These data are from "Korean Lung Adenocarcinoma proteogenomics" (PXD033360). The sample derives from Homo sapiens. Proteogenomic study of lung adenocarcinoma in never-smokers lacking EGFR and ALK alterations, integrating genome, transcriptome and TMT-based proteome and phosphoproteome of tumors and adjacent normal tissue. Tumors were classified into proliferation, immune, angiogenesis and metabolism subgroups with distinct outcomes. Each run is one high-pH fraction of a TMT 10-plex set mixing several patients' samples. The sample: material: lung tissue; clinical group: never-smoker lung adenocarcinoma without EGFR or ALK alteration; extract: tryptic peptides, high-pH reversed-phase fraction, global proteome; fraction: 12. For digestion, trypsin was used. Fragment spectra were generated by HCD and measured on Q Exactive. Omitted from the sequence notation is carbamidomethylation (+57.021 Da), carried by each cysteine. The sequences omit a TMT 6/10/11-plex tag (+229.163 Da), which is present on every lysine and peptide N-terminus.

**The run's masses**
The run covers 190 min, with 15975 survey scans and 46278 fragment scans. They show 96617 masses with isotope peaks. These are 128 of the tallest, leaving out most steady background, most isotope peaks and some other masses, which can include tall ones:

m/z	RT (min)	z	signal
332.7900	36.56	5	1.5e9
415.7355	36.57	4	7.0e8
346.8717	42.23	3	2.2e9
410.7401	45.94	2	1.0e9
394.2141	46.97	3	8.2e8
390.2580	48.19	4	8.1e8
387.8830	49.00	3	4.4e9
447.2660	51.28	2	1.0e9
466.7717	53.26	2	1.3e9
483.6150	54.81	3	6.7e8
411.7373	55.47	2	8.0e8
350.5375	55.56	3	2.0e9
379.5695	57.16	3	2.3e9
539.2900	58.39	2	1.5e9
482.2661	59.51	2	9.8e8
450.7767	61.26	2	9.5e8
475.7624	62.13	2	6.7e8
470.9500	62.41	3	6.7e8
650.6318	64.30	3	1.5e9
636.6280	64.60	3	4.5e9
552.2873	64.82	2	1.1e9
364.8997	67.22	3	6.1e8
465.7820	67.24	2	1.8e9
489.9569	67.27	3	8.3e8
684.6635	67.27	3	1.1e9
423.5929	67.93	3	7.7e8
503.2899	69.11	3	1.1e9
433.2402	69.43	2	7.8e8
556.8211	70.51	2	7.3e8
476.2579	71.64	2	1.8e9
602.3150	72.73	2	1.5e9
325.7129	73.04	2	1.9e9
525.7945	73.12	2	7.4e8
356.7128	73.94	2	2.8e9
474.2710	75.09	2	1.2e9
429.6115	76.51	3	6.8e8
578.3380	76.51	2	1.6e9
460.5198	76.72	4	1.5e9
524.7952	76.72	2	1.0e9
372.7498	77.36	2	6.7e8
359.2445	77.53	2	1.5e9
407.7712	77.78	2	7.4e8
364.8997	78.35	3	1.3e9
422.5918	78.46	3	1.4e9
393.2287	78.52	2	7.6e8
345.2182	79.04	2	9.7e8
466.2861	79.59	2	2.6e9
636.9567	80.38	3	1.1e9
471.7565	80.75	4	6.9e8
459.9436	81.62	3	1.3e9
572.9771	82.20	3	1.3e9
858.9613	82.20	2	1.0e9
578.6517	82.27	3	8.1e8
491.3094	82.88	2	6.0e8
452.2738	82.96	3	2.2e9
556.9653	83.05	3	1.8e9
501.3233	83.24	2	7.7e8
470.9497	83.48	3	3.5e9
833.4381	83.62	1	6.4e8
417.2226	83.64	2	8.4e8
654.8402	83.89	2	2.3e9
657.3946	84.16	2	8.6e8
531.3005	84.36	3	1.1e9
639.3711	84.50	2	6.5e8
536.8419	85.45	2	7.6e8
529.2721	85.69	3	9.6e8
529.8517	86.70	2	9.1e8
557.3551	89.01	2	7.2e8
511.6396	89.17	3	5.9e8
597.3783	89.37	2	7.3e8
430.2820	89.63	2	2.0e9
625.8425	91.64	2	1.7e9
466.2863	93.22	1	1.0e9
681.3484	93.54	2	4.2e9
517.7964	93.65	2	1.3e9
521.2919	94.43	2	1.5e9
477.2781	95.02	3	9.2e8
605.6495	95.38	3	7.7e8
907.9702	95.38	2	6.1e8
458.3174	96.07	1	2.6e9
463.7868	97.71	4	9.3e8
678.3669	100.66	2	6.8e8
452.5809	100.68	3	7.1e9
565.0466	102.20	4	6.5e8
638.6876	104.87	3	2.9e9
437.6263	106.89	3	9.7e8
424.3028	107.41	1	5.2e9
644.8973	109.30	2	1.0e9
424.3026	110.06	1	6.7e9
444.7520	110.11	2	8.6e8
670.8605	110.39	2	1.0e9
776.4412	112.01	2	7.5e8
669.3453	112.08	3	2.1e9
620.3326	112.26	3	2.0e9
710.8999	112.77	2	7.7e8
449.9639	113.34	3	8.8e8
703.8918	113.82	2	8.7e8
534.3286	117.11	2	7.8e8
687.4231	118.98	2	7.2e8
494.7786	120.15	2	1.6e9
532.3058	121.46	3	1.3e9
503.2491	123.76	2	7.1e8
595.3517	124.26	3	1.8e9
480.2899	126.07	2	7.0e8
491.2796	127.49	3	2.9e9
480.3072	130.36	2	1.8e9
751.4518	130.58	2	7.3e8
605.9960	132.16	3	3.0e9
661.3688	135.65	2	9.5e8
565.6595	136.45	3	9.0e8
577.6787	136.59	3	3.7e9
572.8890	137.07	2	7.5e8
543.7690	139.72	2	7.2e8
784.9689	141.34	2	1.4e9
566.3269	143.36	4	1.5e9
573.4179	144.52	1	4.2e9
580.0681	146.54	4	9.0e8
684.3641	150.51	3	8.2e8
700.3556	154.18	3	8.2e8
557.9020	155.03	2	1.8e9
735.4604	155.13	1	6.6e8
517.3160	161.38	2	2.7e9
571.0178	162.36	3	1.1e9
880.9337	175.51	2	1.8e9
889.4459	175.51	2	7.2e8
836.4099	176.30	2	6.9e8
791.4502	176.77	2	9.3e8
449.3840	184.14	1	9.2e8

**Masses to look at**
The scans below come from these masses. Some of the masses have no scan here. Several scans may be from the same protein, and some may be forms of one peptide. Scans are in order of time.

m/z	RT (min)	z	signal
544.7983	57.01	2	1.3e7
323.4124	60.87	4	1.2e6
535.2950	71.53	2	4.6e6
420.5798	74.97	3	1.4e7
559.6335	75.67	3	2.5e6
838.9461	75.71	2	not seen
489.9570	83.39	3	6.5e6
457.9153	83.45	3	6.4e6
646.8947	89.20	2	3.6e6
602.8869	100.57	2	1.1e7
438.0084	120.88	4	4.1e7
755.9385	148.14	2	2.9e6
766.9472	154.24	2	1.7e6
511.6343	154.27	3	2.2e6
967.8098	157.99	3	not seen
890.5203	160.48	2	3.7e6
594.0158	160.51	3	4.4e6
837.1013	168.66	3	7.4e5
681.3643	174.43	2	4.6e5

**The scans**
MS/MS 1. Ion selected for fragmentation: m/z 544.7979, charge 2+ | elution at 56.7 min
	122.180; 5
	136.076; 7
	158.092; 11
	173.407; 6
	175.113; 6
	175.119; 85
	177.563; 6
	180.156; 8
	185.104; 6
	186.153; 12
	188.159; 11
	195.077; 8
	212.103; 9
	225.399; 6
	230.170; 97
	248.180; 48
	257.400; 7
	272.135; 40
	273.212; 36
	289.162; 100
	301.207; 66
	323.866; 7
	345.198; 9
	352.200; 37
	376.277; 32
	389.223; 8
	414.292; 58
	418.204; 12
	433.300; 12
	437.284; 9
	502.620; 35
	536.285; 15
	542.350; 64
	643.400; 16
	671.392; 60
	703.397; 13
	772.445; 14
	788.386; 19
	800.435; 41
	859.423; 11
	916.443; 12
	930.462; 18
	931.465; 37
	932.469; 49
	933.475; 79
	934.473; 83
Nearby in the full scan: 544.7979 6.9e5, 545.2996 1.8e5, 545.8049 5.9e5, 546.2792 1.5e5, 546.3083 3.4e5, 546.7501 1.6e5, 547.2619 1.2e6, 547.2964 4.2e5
Peak labels: [(175.119, "y1 +R"), (289.162, "y2 +N"), (418.204, "y3 +E"), (788.386, "y6 +LQE"), (301.207, "b1 +A"), (414.292, "b2 +L"), (542.350, "b3 +Q"), (671.392, "b4 +E"), (800.435, "b5 +E"), (158.092, "y1-NH3"), (272.135, "y2-NH3"), (273.212, "a1"), (643.400, "a4"), (772.445, "a5"), (536.285, "parent-NH3++"), (230.170, "cleaved tag")]
Interpretation: ALQEENR
Match confidence: confident

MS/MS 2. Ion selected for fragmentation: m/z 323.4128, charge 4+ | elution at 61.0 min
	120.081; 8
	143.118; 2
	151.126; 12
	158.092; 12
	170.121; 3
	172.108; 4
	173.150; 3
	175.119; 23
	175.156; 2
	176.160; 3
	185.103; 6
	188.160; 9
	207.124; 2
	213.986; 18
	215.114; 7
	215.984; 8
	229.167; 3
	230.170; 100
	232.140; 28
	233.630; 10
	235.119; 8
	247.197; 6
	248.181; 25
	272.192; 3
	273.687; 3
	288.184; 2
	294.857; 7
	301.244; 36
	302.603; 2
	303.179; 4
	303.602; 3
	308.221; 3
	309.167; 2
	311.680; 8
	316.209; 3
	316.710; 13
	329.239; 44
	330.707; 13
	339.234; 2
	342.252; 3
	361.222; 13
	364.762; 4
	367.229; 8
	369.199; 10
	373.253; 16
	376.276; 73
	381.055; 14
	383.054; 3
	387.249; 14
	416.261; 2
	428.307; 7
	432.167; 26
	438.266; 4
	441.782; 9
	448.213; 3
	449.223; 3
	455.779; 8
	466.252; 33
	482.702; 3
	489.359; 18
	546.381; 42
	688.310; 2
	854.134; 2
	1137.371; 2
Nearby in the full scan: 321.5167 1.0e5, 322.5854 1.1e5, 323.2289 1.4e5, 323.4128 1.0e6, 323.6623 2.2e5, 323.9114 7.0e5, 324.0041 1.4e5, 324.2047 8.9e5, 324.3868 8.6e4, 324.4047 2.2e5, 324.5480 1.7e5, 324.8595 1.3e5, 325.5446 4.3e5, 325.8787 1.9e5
Peak labels: nothing assigned
Interpretation: no confident match

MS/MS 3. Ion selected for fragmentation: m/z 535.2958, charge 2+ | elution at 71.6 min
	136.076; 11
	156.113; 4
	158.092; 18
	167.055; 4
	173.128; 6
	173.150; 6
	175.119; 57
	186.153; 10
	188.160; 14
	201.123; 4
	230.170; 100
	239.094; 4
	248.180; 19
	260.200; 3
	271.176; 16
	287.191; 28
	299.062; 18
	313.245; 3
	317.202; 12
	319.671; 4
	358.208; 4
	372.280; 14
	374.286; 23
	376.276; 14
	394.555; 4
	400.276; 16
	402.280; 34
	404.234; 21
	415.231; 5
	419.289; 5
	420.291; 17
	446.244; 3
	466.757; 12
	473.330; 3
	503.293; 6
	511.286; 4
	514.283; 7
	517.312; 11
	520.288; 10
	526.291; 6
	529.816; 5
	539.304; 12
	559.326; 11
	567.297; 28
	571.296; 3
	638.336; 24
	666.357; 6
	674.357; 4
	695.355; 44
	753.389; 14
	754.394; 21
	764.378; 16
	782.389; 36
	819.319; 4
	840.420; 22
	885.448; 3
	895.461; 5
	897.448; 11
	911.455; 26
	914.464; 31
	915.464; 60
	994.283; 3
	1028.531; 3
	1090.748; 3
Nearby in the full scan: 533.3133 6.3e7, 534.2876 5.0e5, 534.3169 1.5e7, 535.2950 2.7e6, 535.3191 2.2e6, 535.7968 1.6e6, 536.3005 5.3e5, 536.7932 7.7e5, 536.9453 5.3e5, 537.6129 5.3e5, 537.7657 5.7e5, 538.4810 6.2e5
Peak labels: [(175.119, "y1 +R"), (503.293, "y5"), (666.357, "y6 +Y"), (753.389, "y7 +S"), (317.202, "b1 +S"), (404.234, "b2 +S"), (567.297, "b3 +Y"), (638.336, "b4 +A"), (695.355, "b5 +G"), (782.389, "b6 +S"), (158.092, "y1-NH3"), (271.176, "y2-NH3"), (358.208, "y3-NH3"), (415.231, "y4-NH3"), (764.378, "b6-H2O"), (539.304, "a3"), (754.394, "a6"), (526.291, "parent-H2O++"), (136.076, "Imm-Y"), (230.170, "cleaved tag")]
Interpretation: SSYAGSLR
Match confidence: confident

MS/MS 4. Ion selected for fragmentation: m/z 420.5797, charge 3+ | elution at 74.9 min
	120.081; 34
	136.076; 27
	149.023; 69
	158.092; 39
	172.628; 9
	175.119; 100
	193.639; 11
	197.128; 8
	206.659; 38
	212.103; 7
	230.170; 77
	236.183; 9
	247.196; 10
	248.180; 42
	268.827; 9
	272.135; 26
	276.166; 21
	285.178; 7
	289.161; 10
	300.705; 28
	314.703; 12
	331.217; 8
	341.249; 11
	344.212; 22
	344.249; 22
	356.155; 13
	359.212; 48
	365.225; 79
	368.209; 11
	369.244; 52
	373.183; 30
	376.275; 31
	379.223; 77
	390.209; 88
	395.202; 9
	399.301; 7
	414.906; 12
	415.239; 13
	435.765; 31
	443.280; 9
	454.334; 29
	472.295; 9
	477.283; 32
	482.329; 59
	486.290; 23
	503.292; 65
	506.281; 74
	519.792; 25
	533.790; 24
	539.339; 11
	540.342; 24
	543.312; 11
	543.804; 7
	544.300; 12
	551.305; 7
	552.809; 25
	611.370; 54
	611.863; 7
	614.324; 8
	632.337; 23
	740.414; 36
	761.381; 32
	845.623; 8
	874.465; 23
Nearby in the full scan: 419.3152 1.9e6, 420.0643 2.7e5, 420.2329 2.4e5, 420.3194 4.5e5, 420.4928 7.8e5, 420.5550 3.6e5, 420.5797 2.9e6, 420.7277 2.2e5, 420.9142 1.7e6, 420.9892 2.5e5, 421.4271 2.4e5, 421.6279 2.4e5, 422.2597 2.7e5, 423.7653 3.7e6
Peak labels: [(175.119, "y1 +R"), (289.161, "y2 +N"), (390.209, "y3 +T"), (503.292, "y4 +L"), (632.337, "y5 +E"), (761.381, "y6 +E"), (874.465, "y7 +L"), (193.639, "b1++ +R"), (314.703, "b3++ +LE"), (379.223, "b4++ +E"), (435.765, "b5++ +L"), (486.290, "b6++ +T"), (543.312, "b7++ +N"), (158.092, "y1-NH3"), (272.135, "y2-NH3"), (373.183, "y3-NH3"), (614.324, "y5-H2O"), (482.329, "b2-NH3"), (611.370, "b3-NH3"), (740.414, "b4-NH3"), (477.283, "b6-H2O++"), (414.906, "parent-NH3+++"), (230.170, "cleaved tag"), (415.239, "parent-NH3+++ isotope")]
Interpretation: RLEELTNR
Match confidence: confident

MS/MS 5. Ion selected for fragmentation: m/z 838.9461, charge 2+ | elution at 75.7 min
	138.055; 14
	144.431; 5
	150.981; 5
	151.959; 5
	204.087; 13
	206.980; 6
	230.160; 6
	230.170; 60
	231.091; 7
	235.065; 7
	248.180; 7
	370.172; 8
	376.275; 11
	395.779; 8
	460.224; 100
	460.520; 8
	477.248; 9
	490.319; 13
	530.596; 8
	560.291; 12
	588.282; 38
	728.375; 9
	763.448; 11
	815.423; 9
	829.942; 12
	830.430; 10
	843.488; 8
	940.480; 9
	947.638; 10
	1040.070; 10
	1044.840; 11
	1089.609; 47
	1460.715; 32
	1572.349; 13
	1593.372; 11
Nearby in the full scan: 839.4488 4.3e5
Peak labels: [(376.275, "y1 +K"), (490.319, "y2 +N"), (763.448, "y5 +SSV"), (1089.609, "y9"), (460.224, "b2 +DD"), (588.282, "b3 +Q"), (560.291, "a3"), (829.942, "parent-H2O++"), (830.430, "parent-NH3++"), (230.170, "cleaved tag")]
Interpretation: DDQPSAASSVNK
Match confidence: probable

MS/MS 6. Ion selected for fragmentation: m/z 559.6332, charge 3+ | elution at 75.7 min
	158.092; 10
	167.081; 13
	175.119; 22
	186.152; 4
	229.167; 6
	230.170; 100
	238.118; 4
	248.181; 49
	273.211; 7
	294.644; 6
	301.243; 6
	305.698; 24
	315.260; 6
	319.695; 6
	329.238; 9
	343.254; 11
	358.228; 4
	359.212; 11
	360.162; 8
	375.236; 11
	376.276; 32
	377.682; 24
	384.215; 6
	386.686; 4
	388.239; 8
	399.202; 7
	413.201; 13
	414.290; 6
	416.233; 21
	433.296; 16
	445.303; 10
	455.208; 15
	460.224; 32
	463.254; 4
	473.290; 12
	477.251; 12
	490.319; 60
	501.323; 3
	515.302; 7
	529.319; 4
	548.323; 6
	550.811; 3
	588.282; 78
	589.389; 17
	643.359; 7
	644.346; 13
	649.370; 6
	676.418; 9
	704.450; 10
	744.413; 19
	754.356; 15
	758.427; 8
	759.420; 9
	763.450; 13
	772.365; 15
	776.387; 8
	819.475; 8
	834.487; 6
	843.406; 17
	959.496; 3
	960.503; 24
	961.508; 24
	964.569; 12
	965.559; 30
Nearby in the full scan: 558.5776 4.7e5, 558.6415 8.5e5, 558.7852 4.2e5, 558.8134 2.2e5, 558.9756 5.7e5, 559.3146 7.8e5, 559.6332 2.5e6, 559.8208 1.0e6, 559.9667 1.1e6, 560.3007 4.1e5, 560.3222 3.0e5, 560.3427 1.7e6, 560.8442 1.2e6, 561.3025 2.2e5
The same neutral mass as scan 5, in a different charge state and at about the same time. Shared peaks include scan 5's b2, b3, y1, y2 and y5.
Peak labels: [(376.276, "y1 +K"), (490.319, "y2 +N"), (589.389, "y3 +V"), (676.418, "y4 +S"), (763.450, "y5 +S"), (834.487, "y6 +A"), (460.224, "b2 +DD"), (588.282, "b3 +Q"), (772.365, "b5 +PS"), (843.406, "b6 +A"), (473.290, "y2-NH3"), (754.356, "b5-H2O"), (230.170, "cleaved tag")]
Interpretation: DDQPSAASSVNK
Match confidence: confident

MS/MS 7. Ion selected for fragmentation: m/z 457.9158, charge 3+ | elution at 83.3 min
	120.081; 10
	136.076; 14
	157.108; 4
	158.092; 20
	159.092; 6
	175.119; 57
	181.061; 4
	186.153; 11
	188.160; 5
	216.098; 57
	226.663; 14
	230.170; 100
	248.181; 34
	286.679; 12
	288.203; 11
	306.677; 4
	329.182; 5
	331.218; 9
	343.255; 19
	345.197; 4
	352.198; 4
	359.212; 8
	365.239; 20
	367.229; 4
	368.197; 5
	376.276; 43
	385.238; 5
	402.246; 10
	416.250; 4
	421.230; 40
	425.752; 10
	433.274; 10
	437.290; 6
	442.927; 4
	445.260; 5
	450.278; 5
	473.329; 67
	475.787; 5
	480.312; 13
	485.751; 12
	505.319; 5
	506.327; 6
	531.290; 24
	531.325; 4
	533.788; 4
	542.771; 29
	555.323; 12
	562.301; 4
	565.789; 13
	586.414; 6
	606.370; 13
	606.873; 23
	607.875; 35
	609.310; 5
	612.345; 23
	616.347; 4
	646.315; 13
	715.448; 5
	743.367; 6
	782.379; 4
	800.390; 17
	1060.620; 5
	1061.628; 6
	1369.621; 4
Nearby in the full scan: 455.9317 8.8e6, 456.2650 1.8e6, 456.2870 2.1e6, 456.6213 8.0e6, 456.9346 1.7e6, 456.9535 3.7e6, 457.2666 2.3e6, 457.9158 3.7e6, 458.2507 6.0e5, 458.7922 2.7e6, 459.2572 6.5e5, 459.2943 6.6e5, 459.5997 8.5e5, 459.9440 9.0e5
Peak labels: [(175.119, "y1 +R"), (288.203, "y2 +I"), (402.246, "y3 +N"), (531.290, "y4 +E"), (646.315, "y5 +D"), (743.367, "y6 +P"), (800.390, "y7 +G"), (416.250, "b1 +W"), (286.679, "b2++ +R"), (421.230, "b5++ +GPD"), (485.751, "b6++ +E"), (542.771, "b7++ +N"), (157.108, "y1-H2O"), (158.092, "y1-NH3"), (782.379, "y7-H2O"), (555.323, "b2-NH3"), (612.345, "b3-NH3"), (306.677, "b3-NH3++"), (159.092, "Imm-W"), (230.170, "cleaved tag")]
Interpretation: WRGPDENIR
Match confidence: confident

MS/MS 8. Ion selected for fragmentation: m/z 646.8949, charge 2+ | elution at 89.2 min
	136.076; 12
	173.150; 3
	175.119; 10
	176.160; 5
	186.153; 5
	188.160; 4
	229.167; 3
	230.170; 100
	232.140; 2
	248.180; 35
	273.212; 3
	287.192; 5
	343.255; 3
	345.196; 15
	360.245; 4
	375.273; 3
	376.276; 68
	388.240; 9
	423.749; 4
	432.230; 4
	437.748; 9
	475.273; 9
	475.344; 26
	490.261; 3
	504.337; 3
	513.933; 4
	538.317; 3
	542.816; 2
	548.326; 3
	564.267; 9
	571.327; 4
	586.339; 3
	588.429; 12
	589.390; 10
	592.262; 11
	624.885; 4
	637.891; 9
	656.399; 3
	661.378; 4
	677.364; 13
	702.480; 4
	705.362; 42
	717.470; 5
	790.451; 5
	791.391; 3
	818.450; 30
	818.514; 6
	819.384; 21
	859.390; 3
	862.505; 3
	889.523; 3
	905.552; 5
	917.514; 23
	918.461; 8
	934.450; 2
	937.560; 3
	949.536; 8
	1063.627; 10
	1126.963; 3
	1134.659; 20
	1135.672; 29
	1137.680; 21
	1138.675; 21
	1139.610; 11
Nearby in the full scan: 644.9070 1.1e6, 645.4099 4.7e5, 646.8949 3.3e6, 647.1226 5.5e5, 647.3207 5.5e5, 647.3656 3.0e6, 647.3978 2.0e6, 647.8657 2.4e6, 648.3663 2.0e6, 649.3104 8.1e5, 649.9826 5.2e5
Peak labels: [(376.276, "y1 +K"), (475.344, "y2 +V"), (588.429, "y3 +L"), (717.470, "y4 +E"), (818.514, "y5 +T"), (905.552, "y6 +S"), (287.192, "b1 +G"), (388.240, "b2 +T"), (475.273, "b3 +S"), (705.362, "b5 +TE"), (818.450, "b6 +L"), (917.514, "b7 +V"), (360.245, "a2"), (677.364, "a5"), (790.451, "a6"), (889.523, "a7"), (637.891, "parent-H2O++"), (230.170, "cleaved tag")]
Interpretation: GTSTELVK
Match confidence: confident
Apparently also in the isolation window: DSCLNVK [z=2] - b2 432.230, y3 589.390, b3 592.262, b5 819.384, y5 862.505, b6 918.461, y6 949.536

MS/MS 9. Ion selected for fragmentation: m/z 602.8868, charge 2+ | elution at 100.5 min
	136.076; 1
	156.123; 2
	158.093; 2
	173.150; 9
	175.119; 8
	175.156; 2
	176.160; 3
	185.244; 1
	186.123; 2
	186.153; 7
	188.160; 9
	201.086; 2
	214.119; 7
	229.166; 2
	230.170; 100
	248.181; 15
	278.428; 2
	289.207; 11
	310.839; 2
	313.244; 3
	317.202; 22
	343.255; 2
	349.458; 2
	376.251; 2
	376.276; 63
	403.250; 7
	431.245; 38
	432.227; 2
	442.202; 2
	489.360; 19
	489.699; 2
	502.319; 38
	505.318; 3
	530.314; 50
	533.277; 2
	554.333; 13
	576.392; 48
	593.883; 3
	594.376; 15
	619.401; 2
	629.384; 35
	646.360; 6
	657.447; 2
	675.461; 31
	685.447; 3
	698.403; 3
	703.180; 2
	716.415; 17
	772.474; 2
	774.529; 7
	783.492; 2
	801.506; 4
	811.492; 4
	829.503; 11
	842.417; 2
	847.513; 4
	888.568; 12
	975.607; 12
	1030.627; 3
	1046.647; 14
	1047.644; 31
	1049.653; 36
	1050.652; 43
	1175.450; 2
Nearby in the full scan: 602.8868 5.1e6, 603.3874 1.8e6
Peak labels: [(376.276, "y1 +K"), (489.360, "y2 +L"), (576.392, "y3 +S"), (675.461, "y4 +V"), (774.529, "y5 +V"), (888.568, "y6 +N"), (317.202, "b1 +S"), (431.245, "b2 +N"), (530.314, "b3 +V"), (629.384, "b4 +V"), (716.415, "b5 +S"), (829.503, "b6 +L"), (657.447, "y4-H2O"), (698.403, "b5-H2O"), (811.492, "b6-H2O"), (289.207, "a1"), (403.250, "a2"), (502.319, "a3"), (801.506, "a6"), (593.883, "parent-H2O++"), (594.376, "parent-NH3++"), (186.123, "int(NV-CO)"), (214.119, "int(NV)"), (230.170, "cleaved tag")]
Interpretation: SNVVSLK
Match confidence: confident

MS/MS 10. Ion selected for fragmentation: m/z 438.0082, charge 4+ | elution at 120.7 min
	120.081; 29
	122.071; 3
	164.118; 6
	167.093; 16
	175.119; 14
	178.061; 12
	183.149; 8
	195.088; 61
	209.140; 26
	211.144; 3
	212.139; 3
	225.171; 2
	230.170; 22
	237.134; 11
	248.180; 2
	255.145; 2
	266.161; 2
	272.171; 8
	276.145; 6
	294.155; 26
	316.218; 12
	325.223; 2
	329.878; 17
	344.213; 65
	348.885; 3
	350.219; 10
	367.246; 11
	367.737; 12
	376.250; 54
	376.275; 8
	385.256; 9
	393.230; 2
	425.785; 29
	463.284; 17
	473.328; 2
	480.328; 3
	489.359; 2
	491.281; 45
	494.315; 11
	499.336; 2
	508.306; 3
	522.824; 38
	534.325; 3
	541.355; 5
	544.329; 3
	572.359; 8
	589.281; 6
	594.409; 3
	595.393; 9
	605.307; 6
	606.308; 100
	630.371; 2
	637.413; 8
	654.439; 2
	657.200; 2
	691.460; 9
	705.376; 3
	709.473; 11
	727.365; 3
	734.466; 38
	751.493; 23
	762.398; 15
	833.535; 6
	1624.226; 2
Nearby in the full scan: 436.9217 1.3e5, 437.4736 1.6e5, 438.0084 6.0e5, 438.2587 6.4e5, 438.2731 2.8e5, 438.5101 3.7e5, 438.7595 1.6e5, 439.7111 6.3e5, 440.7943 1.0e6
Peak labels: [(175.119, "y1 +R"), (272.171, "y2 +P"), (385.256, "y3 +L"), (541.355, "y4 +R"), (654.439, "y5 +I"), (751.493, "y6 +P"), (376.250, "y6++"), (425.785, "y7++ +V"), (494.315, "y8++ +H"), (329.878, "y8+++"), (522.824, "y9++ +G"), (348.885, "y9+++"), (572.359, "y10++ +V"), (344.213, "b1 +N"), (491.281, "b2 +F"), (606.308, "b3 +D"), (705.376, "b4 +V"), (762.398, "b5 +G"), (255.145, "y2-NH3"), (367.246, "y3-H2O"), (637.413, "y5-NH3"), (734.466, "y6-NH3"), (367.737, "y6-NH3++"), (833.535, "y7-NH3"), (589.281, "b3-NH3"), (316.218, "a1"), (463.284, "a2"), (167.093, "int(GH-CO)"), (183.149, "int(PI-CO)"), (195.088, "int(GH)"), (209.140, "int(HV-CO)"), (211.144, "int(PI)"), (237.134, "int(HV)"), (294.155, "int(VGH)"), (480.328, "int(PIRL)"), (120.081, "Imm-F"), (230.170, "cleaved tag")]
Interpretation: NFDVGHVPIRLPR
Match confidence: confident

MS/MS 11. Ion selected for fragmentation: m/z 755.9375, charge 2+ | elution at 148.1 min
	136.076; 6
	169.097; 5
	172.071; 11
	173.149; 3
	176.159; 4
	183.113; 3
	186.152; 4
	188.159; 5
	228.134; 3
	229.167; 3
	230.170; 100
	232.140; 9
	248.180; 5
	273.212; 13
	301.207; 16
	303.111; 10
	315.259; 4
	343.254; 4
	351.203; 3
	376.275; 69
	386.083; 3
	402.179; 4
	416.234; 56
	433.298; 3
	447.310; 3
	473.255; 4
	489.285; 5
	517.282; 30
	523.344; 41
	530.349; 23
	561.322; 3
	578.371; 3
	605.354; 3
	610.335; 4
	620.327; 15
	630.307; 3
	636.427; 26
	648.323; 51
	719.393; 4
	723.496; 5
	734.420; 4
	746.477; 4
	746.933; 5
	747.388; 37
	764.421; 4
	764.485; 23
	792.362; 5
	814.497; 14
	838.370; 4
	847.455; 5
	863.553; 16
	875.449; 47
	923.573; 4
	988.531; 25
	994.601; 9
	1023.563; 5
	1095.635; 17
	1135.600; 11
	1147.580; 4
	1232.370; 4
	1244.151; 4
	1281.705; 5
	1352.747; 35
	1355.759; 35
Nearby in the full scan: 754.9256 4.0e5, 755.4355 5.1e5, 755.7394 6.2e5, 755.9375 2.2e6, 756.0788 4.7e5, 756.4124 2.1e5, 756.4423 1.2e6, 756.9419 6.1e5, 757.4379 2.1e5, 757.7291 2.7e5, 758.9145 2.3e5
Peak labels: [(376.275, "y1 +K"), (523.344, "y2 +F"), (636.427, "y3 +I"), (764.485, "y4 +Q"), (863.553, "y5 +V"), (994.601, "y6 +M"), (1095.635, "y7 +T"), (301.207, "b1 +A"), (416.234, "b2 +D"), (517.282, "b3 +T"), (648.323, "b4 +M"), (747.388, "b5 +V"), (875.449, "b6 +Q"), (988.531, "b7 +I"), (1135.600, "b8 +F"), (746.477, "y4-H2O"), (630.307, "b4-H2O"), (273.212, "a1"), (489.285, "a3"), (620.327, "a4"), (719.393, "a5"), (847.455, "a6"), (746.933, "parent-H2O++"), (228.134, "int(VQ)"), (230.170, "cleaved tag")]
Interpretation: ADTMVQIFK
Match confidence: confident

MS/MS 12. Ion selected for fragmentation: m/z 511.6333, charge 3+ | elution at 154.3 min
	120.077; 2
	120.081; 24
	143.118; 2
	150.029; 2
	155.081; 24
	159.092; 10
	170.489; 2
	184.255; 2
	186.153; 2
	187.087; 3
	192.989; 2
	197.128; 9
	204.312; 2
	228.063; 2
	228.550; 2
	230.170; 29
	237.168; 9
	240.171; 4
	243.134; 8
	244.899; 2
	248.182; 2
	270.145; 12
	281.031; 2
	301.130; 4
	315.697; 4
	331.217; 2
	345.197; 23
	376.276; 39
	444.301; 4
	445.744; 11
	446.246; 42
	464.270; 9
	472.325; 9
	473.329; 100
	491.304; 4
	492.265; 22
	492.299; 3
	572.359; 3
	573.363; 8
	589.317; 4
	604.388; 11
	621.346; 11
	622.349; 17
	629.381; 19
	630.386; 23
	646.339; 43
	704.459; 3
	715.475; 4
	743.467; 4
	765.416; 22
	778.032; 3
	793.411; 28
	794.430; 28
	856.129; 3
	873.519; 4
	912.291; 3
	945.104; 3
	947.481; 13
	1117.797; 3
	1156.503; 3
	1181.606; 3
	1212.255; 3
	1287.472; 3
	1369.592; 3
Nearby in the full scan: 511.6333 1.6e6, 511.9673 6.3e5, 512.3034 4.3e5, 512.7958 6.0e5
Peak labels: [(376.276, "y1 +K"), (473.329, "y2 +P"), (237.168, "y2++"), (345.197, "b1 +D"), (492.265, "b2 +F"), (589.317, "b3 +P"), (646.339, "b4 +G"), (793.411, "b5 +F"), (947.481, "b7 +PG"), (464.270, "a2"), (765.416, "a5"), (155.081, "int(PG)"), (120.081, "Imm-F"), (230.170, "cleaved tag")]
Interpretation: DFPGFPGIPK
Match confidence: confident

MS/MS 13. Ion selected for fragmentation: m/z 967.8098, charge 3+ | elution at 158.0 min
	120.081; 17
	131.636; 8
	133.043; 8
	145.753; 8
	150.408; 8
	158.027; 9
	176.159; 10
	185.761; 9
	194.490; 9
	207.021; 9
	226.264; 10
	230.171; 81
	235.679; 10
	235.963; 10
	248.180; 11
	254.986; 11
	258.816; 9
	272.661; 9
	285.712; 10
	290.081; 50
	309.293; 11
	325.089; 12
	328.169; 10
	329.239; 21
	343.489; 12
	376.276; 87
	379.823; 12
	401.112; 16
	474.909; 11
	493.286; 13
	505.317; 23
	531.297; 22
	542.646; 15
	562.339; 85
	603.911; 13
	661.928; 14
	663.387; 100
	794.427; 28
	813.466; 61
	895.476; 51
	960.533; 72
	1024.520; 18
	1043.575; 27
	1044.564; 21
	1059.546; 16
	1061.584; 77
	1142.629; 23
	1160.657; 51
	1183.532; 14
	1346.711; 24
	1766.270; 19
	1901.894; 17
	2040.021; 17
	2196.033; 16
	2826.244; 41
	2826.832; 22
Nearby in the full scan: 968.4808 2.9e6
Peak labels: [(376.276, "y1 +K"), (505.317, "y2 +E"), (562.339, "y3 +G"), (663.387, "y4 +T"), (794.427, "y5 +M"), (895.476, "y6 +T"), (1024.520, "y7 +E"), (329.239, "b1 +V"), (813.466, "b5"), (960.533, "b6 +F"), (1061.584, "b7 +T"), (1160.657, "b8 +V"), (1346.711, "b10 +GE"), (1043.575, "b7-H2O"), (1044.564, "b7-NH3"), (1142.629, "b8-H2O"), (290.081, "int(EC)"), (120.081, "Imm-F"), (133.043, "Imm-C(cam)"), (230.171, "cleaved tag")]
Interpretation: VIQNEFTVGEECELETMTGEK
Match confidence: confident

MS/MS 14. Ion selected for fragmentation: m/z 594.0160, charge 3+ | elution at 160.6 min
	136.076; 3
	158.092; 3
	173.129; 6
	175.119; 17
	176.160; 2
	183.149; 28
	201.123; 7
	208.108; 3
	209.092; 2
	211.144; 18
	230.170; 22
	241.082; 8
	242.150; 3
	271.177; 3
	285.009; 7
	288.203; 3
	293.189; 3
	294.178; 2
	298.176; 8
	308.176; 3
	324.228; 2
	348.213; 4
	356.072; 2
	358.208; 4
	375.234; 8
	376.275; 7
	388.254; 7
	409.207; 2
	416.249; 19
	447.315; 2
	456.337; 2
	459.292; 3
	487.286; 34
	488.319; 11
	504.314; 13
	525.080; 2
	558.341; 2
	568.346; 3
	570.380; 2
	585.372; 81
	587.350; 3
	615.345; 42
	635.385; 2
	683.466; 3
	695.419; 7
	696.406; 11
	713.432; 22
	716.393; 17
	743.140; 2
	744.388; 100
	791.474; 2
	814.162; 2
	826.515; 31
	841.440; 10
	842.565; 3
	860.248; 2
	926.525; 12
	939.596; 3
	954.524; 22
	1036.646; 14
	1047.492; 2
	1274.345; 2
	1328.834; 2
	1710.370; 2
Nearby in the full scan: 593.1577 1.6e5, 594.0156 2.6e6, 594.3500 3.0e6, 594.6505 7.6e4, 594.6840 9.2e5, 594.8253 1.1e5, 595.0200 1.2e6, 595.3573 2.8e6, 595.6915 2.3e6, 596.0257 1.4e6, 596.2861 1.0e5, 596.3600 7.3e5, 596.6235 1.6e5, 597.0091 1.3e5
Peak labels: [(175.119, "y1 +R"), (288.203, "y2 +L"), (375.234, "y3 +S"), (488.319, "y4 +L"), (585.372, "y5 +P"), (293.189, "y5++"), (713.432, "y6 +Q"), (826.515, "y7 +L"), (939.596, "y8 +L"), (1036.646, "y9 +P"), (416.249, "b1 +W"), (487.286, "b2 +A"), (615.345, "b3 +Q"), (744.388, "b4 +E"), (841.440, "b5 +P"), (954.524, "b6 +L"), (158.092, "y1-NH3"), (271.177, "y2-NH3"), (358.208, "y3-NH3"), (568.346, "y5-NH3"), (695.419, "y6-H2O"), (696.406, "y6-NH3"), (348.213, "y6-H2O++"), (388.254, "a1"), (459.292, "a2"), (587.350, "a3"), (716.393, "a4"), (926.525, "a6"), (173.129, "int(LS-CO)"), (183.149, "int(PL-CO)"), (201.123, "int(LS)"), (211.144, "int(PL)"), (242.150, "int(LQ)"), (298.176, "int(PLS)"), (324.228, "int(PLL)"), (230.170, "cleaved tag")]
Interpretation: WAQEPLLQPLSLR
Match confidence: confident

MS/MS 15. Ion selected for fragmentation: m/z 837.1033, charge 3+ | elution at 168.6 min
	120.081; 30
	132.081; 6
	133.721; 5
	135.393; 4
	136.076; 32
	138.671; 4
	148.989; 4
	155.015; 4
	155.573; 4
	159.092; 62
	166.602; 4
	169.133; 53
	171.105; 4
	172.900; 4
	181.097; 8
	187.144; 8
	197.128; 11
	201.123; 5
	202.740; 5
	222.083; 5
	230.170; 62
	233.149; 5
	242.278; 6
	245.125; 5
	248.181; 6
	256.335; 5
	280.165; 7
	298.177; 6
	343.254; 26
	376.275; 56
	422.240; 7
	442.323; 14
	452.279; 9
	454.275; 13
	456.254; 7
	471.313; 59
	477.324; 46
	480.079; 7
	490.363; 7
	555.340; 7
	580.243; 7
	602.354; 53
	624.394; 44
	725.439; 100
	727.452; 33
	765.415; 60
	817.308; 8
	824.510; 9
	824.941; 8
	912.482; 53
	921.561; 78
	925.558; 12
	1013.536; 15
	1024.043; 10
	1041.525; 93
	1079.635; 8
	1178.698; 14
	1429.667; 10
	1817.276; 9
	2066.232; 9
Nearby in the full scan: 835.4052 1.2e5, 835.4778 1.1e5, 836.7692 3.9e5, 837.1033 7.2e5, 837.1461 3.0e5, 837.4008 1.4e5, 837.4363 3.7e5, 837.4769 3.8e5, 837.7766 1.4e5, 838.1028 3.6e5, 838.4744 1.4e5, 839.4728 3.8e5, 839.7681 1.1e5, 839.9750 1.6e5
Peak labels: [(376.275, "y1 +K"), (477.324, "y2 +T"), (624.394, "y3 +F"), (725.439, "y4 +T"), (824.510, "y5 +V"), (921.561, "y6 +P"), (1079.635, "y8 +GT"), (343.254, "b1 +I"), (471.313, "b2 +Q"), (602.354, "b3 +M"), (765.415, "b4 +Y"), (912.482, "b5 +F"), (1041.525, "b6 +E"), (1429.667, "b9 +WSD"), (452.279, "y6-H2O++"), (1013.536, "a6"), (169.133, "int(PV-CO)"), (197.128, "int(PV)"), (201.123, "int(VT)"), (280.165, "int(TPV-H2O)"), (298.177, "int(TPV)"), (120.081, "Imm-F"), (136.076, "Imm-Y"), (159.092, "Imm-W"), (230.170, "cleaved tag")]
Interpretation: IQMYFEWSDGTPVTFTK with an M+1 precursor
Match confidence: confident

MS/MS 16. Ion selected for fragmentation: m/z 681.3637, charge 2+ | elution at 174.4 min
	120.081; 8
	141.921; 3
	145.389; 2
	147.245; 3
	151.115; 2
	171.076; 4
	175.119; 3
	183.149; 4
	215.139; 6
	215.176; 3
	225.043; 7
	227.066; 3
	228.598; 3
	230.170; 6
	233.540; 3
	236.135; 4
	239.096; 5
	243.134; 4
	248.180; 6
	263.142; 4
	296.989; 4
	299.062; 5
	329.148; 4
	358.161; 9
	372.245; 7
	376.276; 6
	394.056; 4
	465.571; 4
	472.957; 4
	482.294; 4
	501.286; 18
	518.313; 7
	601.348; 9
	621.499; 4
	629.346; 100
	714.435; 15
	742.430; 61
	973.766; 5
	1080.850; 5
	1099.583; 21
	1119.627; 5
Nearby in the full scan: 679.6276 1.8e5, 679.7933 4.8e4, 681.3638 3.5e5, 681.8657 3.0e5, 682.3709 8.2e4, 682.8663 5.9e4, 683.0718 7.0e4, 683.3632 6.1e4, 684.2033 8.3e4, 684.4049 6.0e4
Peak labels: [(263.142, "y2 +MI"), (372.245, "b2 +AA"), (501.286, "b3 +E"), (629.346, "b4 +Q"), (742.430, "b5 +I"), (1099.583, "b8 +LED"), (601.348, "a4"), (714.435, "a5"), (215.139, "int(LE-CO)"), (243.134, "int(LE)"), (329.148, "int(AEQ)"), (358.161, "int(LED)"), (230.170, "cleaved tag")]
Interpretation: AAEQILEDMI
Match confidence: confident

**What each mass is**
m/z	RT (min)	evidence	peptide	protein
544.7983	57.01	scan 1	ALQEENR	CCDC6
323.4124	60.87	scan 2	unlabelled	-
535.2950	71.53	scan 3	SSYAGSLR	STON1
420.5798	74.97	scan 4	RLEELTNR	CCDC6
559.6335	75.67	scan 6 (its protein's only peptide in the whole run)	DDQPSAASSVNK	RIPOR1 (rests on one peptide)
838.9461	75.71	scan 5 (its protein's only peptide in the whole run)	DDQPSAASSVNK	RIPOR1 (rests on one peptide)
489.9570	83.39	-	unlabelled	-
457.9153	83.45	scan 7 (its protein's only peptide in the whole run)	WRGPDENIR	TRMT11 (rests on one peptide)
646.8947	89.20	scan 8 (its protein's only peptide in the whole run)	GTSTELVK	CCPG1 (rests on one peptide)
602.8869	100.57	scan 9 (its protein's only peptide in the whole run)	SNVVSLK	NOC3L (rests on one peptide)
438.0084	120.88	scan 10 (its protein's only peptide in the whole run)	NFDVGHVPIRLPR	METAP2 (rests on one peptide)
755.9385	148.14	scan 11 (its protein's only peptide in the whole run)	ADTMVQIFK	DARS1 (rests on one peptide)
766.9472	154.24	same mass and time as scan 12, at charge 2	DFPGFPGIPK	STON1
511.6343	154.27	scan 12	DFPGFPGIPK	STON1
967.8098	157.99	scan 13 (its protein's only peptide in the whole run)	VIQNEFTVGEECELETMTGEK	FABP1 (or a close relative) (rests on one peptide)
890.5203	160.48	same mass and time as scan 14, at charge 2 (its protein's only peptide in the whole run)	WAQEPLLQPLSLR	C16orf89 (rests on one peptide)
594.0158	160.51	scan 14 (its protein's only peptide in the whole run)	WAQEPLLQPLSLR	C16orf89 (rests on one peptide)
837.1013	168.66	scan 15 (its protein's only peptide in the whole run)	IQMYFEWSDGTPVTFTK with an M+1 precursor	MRC1 (rests on one peptide)
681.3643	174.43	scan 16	AAEQILEDMI	NUP160

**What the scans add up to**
- Scans 1 and 4: 2 peptides of Coiled-coil domain-containing protein 6 (CCDC6, Q16204). These scans cover residues 55-62 and 86-92 of its 474 residues.
- Scans 3 and 12: 2 peptides of Stonin-1 (STON1, Q9Y6Q2). These scans cover residues 87-96 and 556-563 of its 735 residues.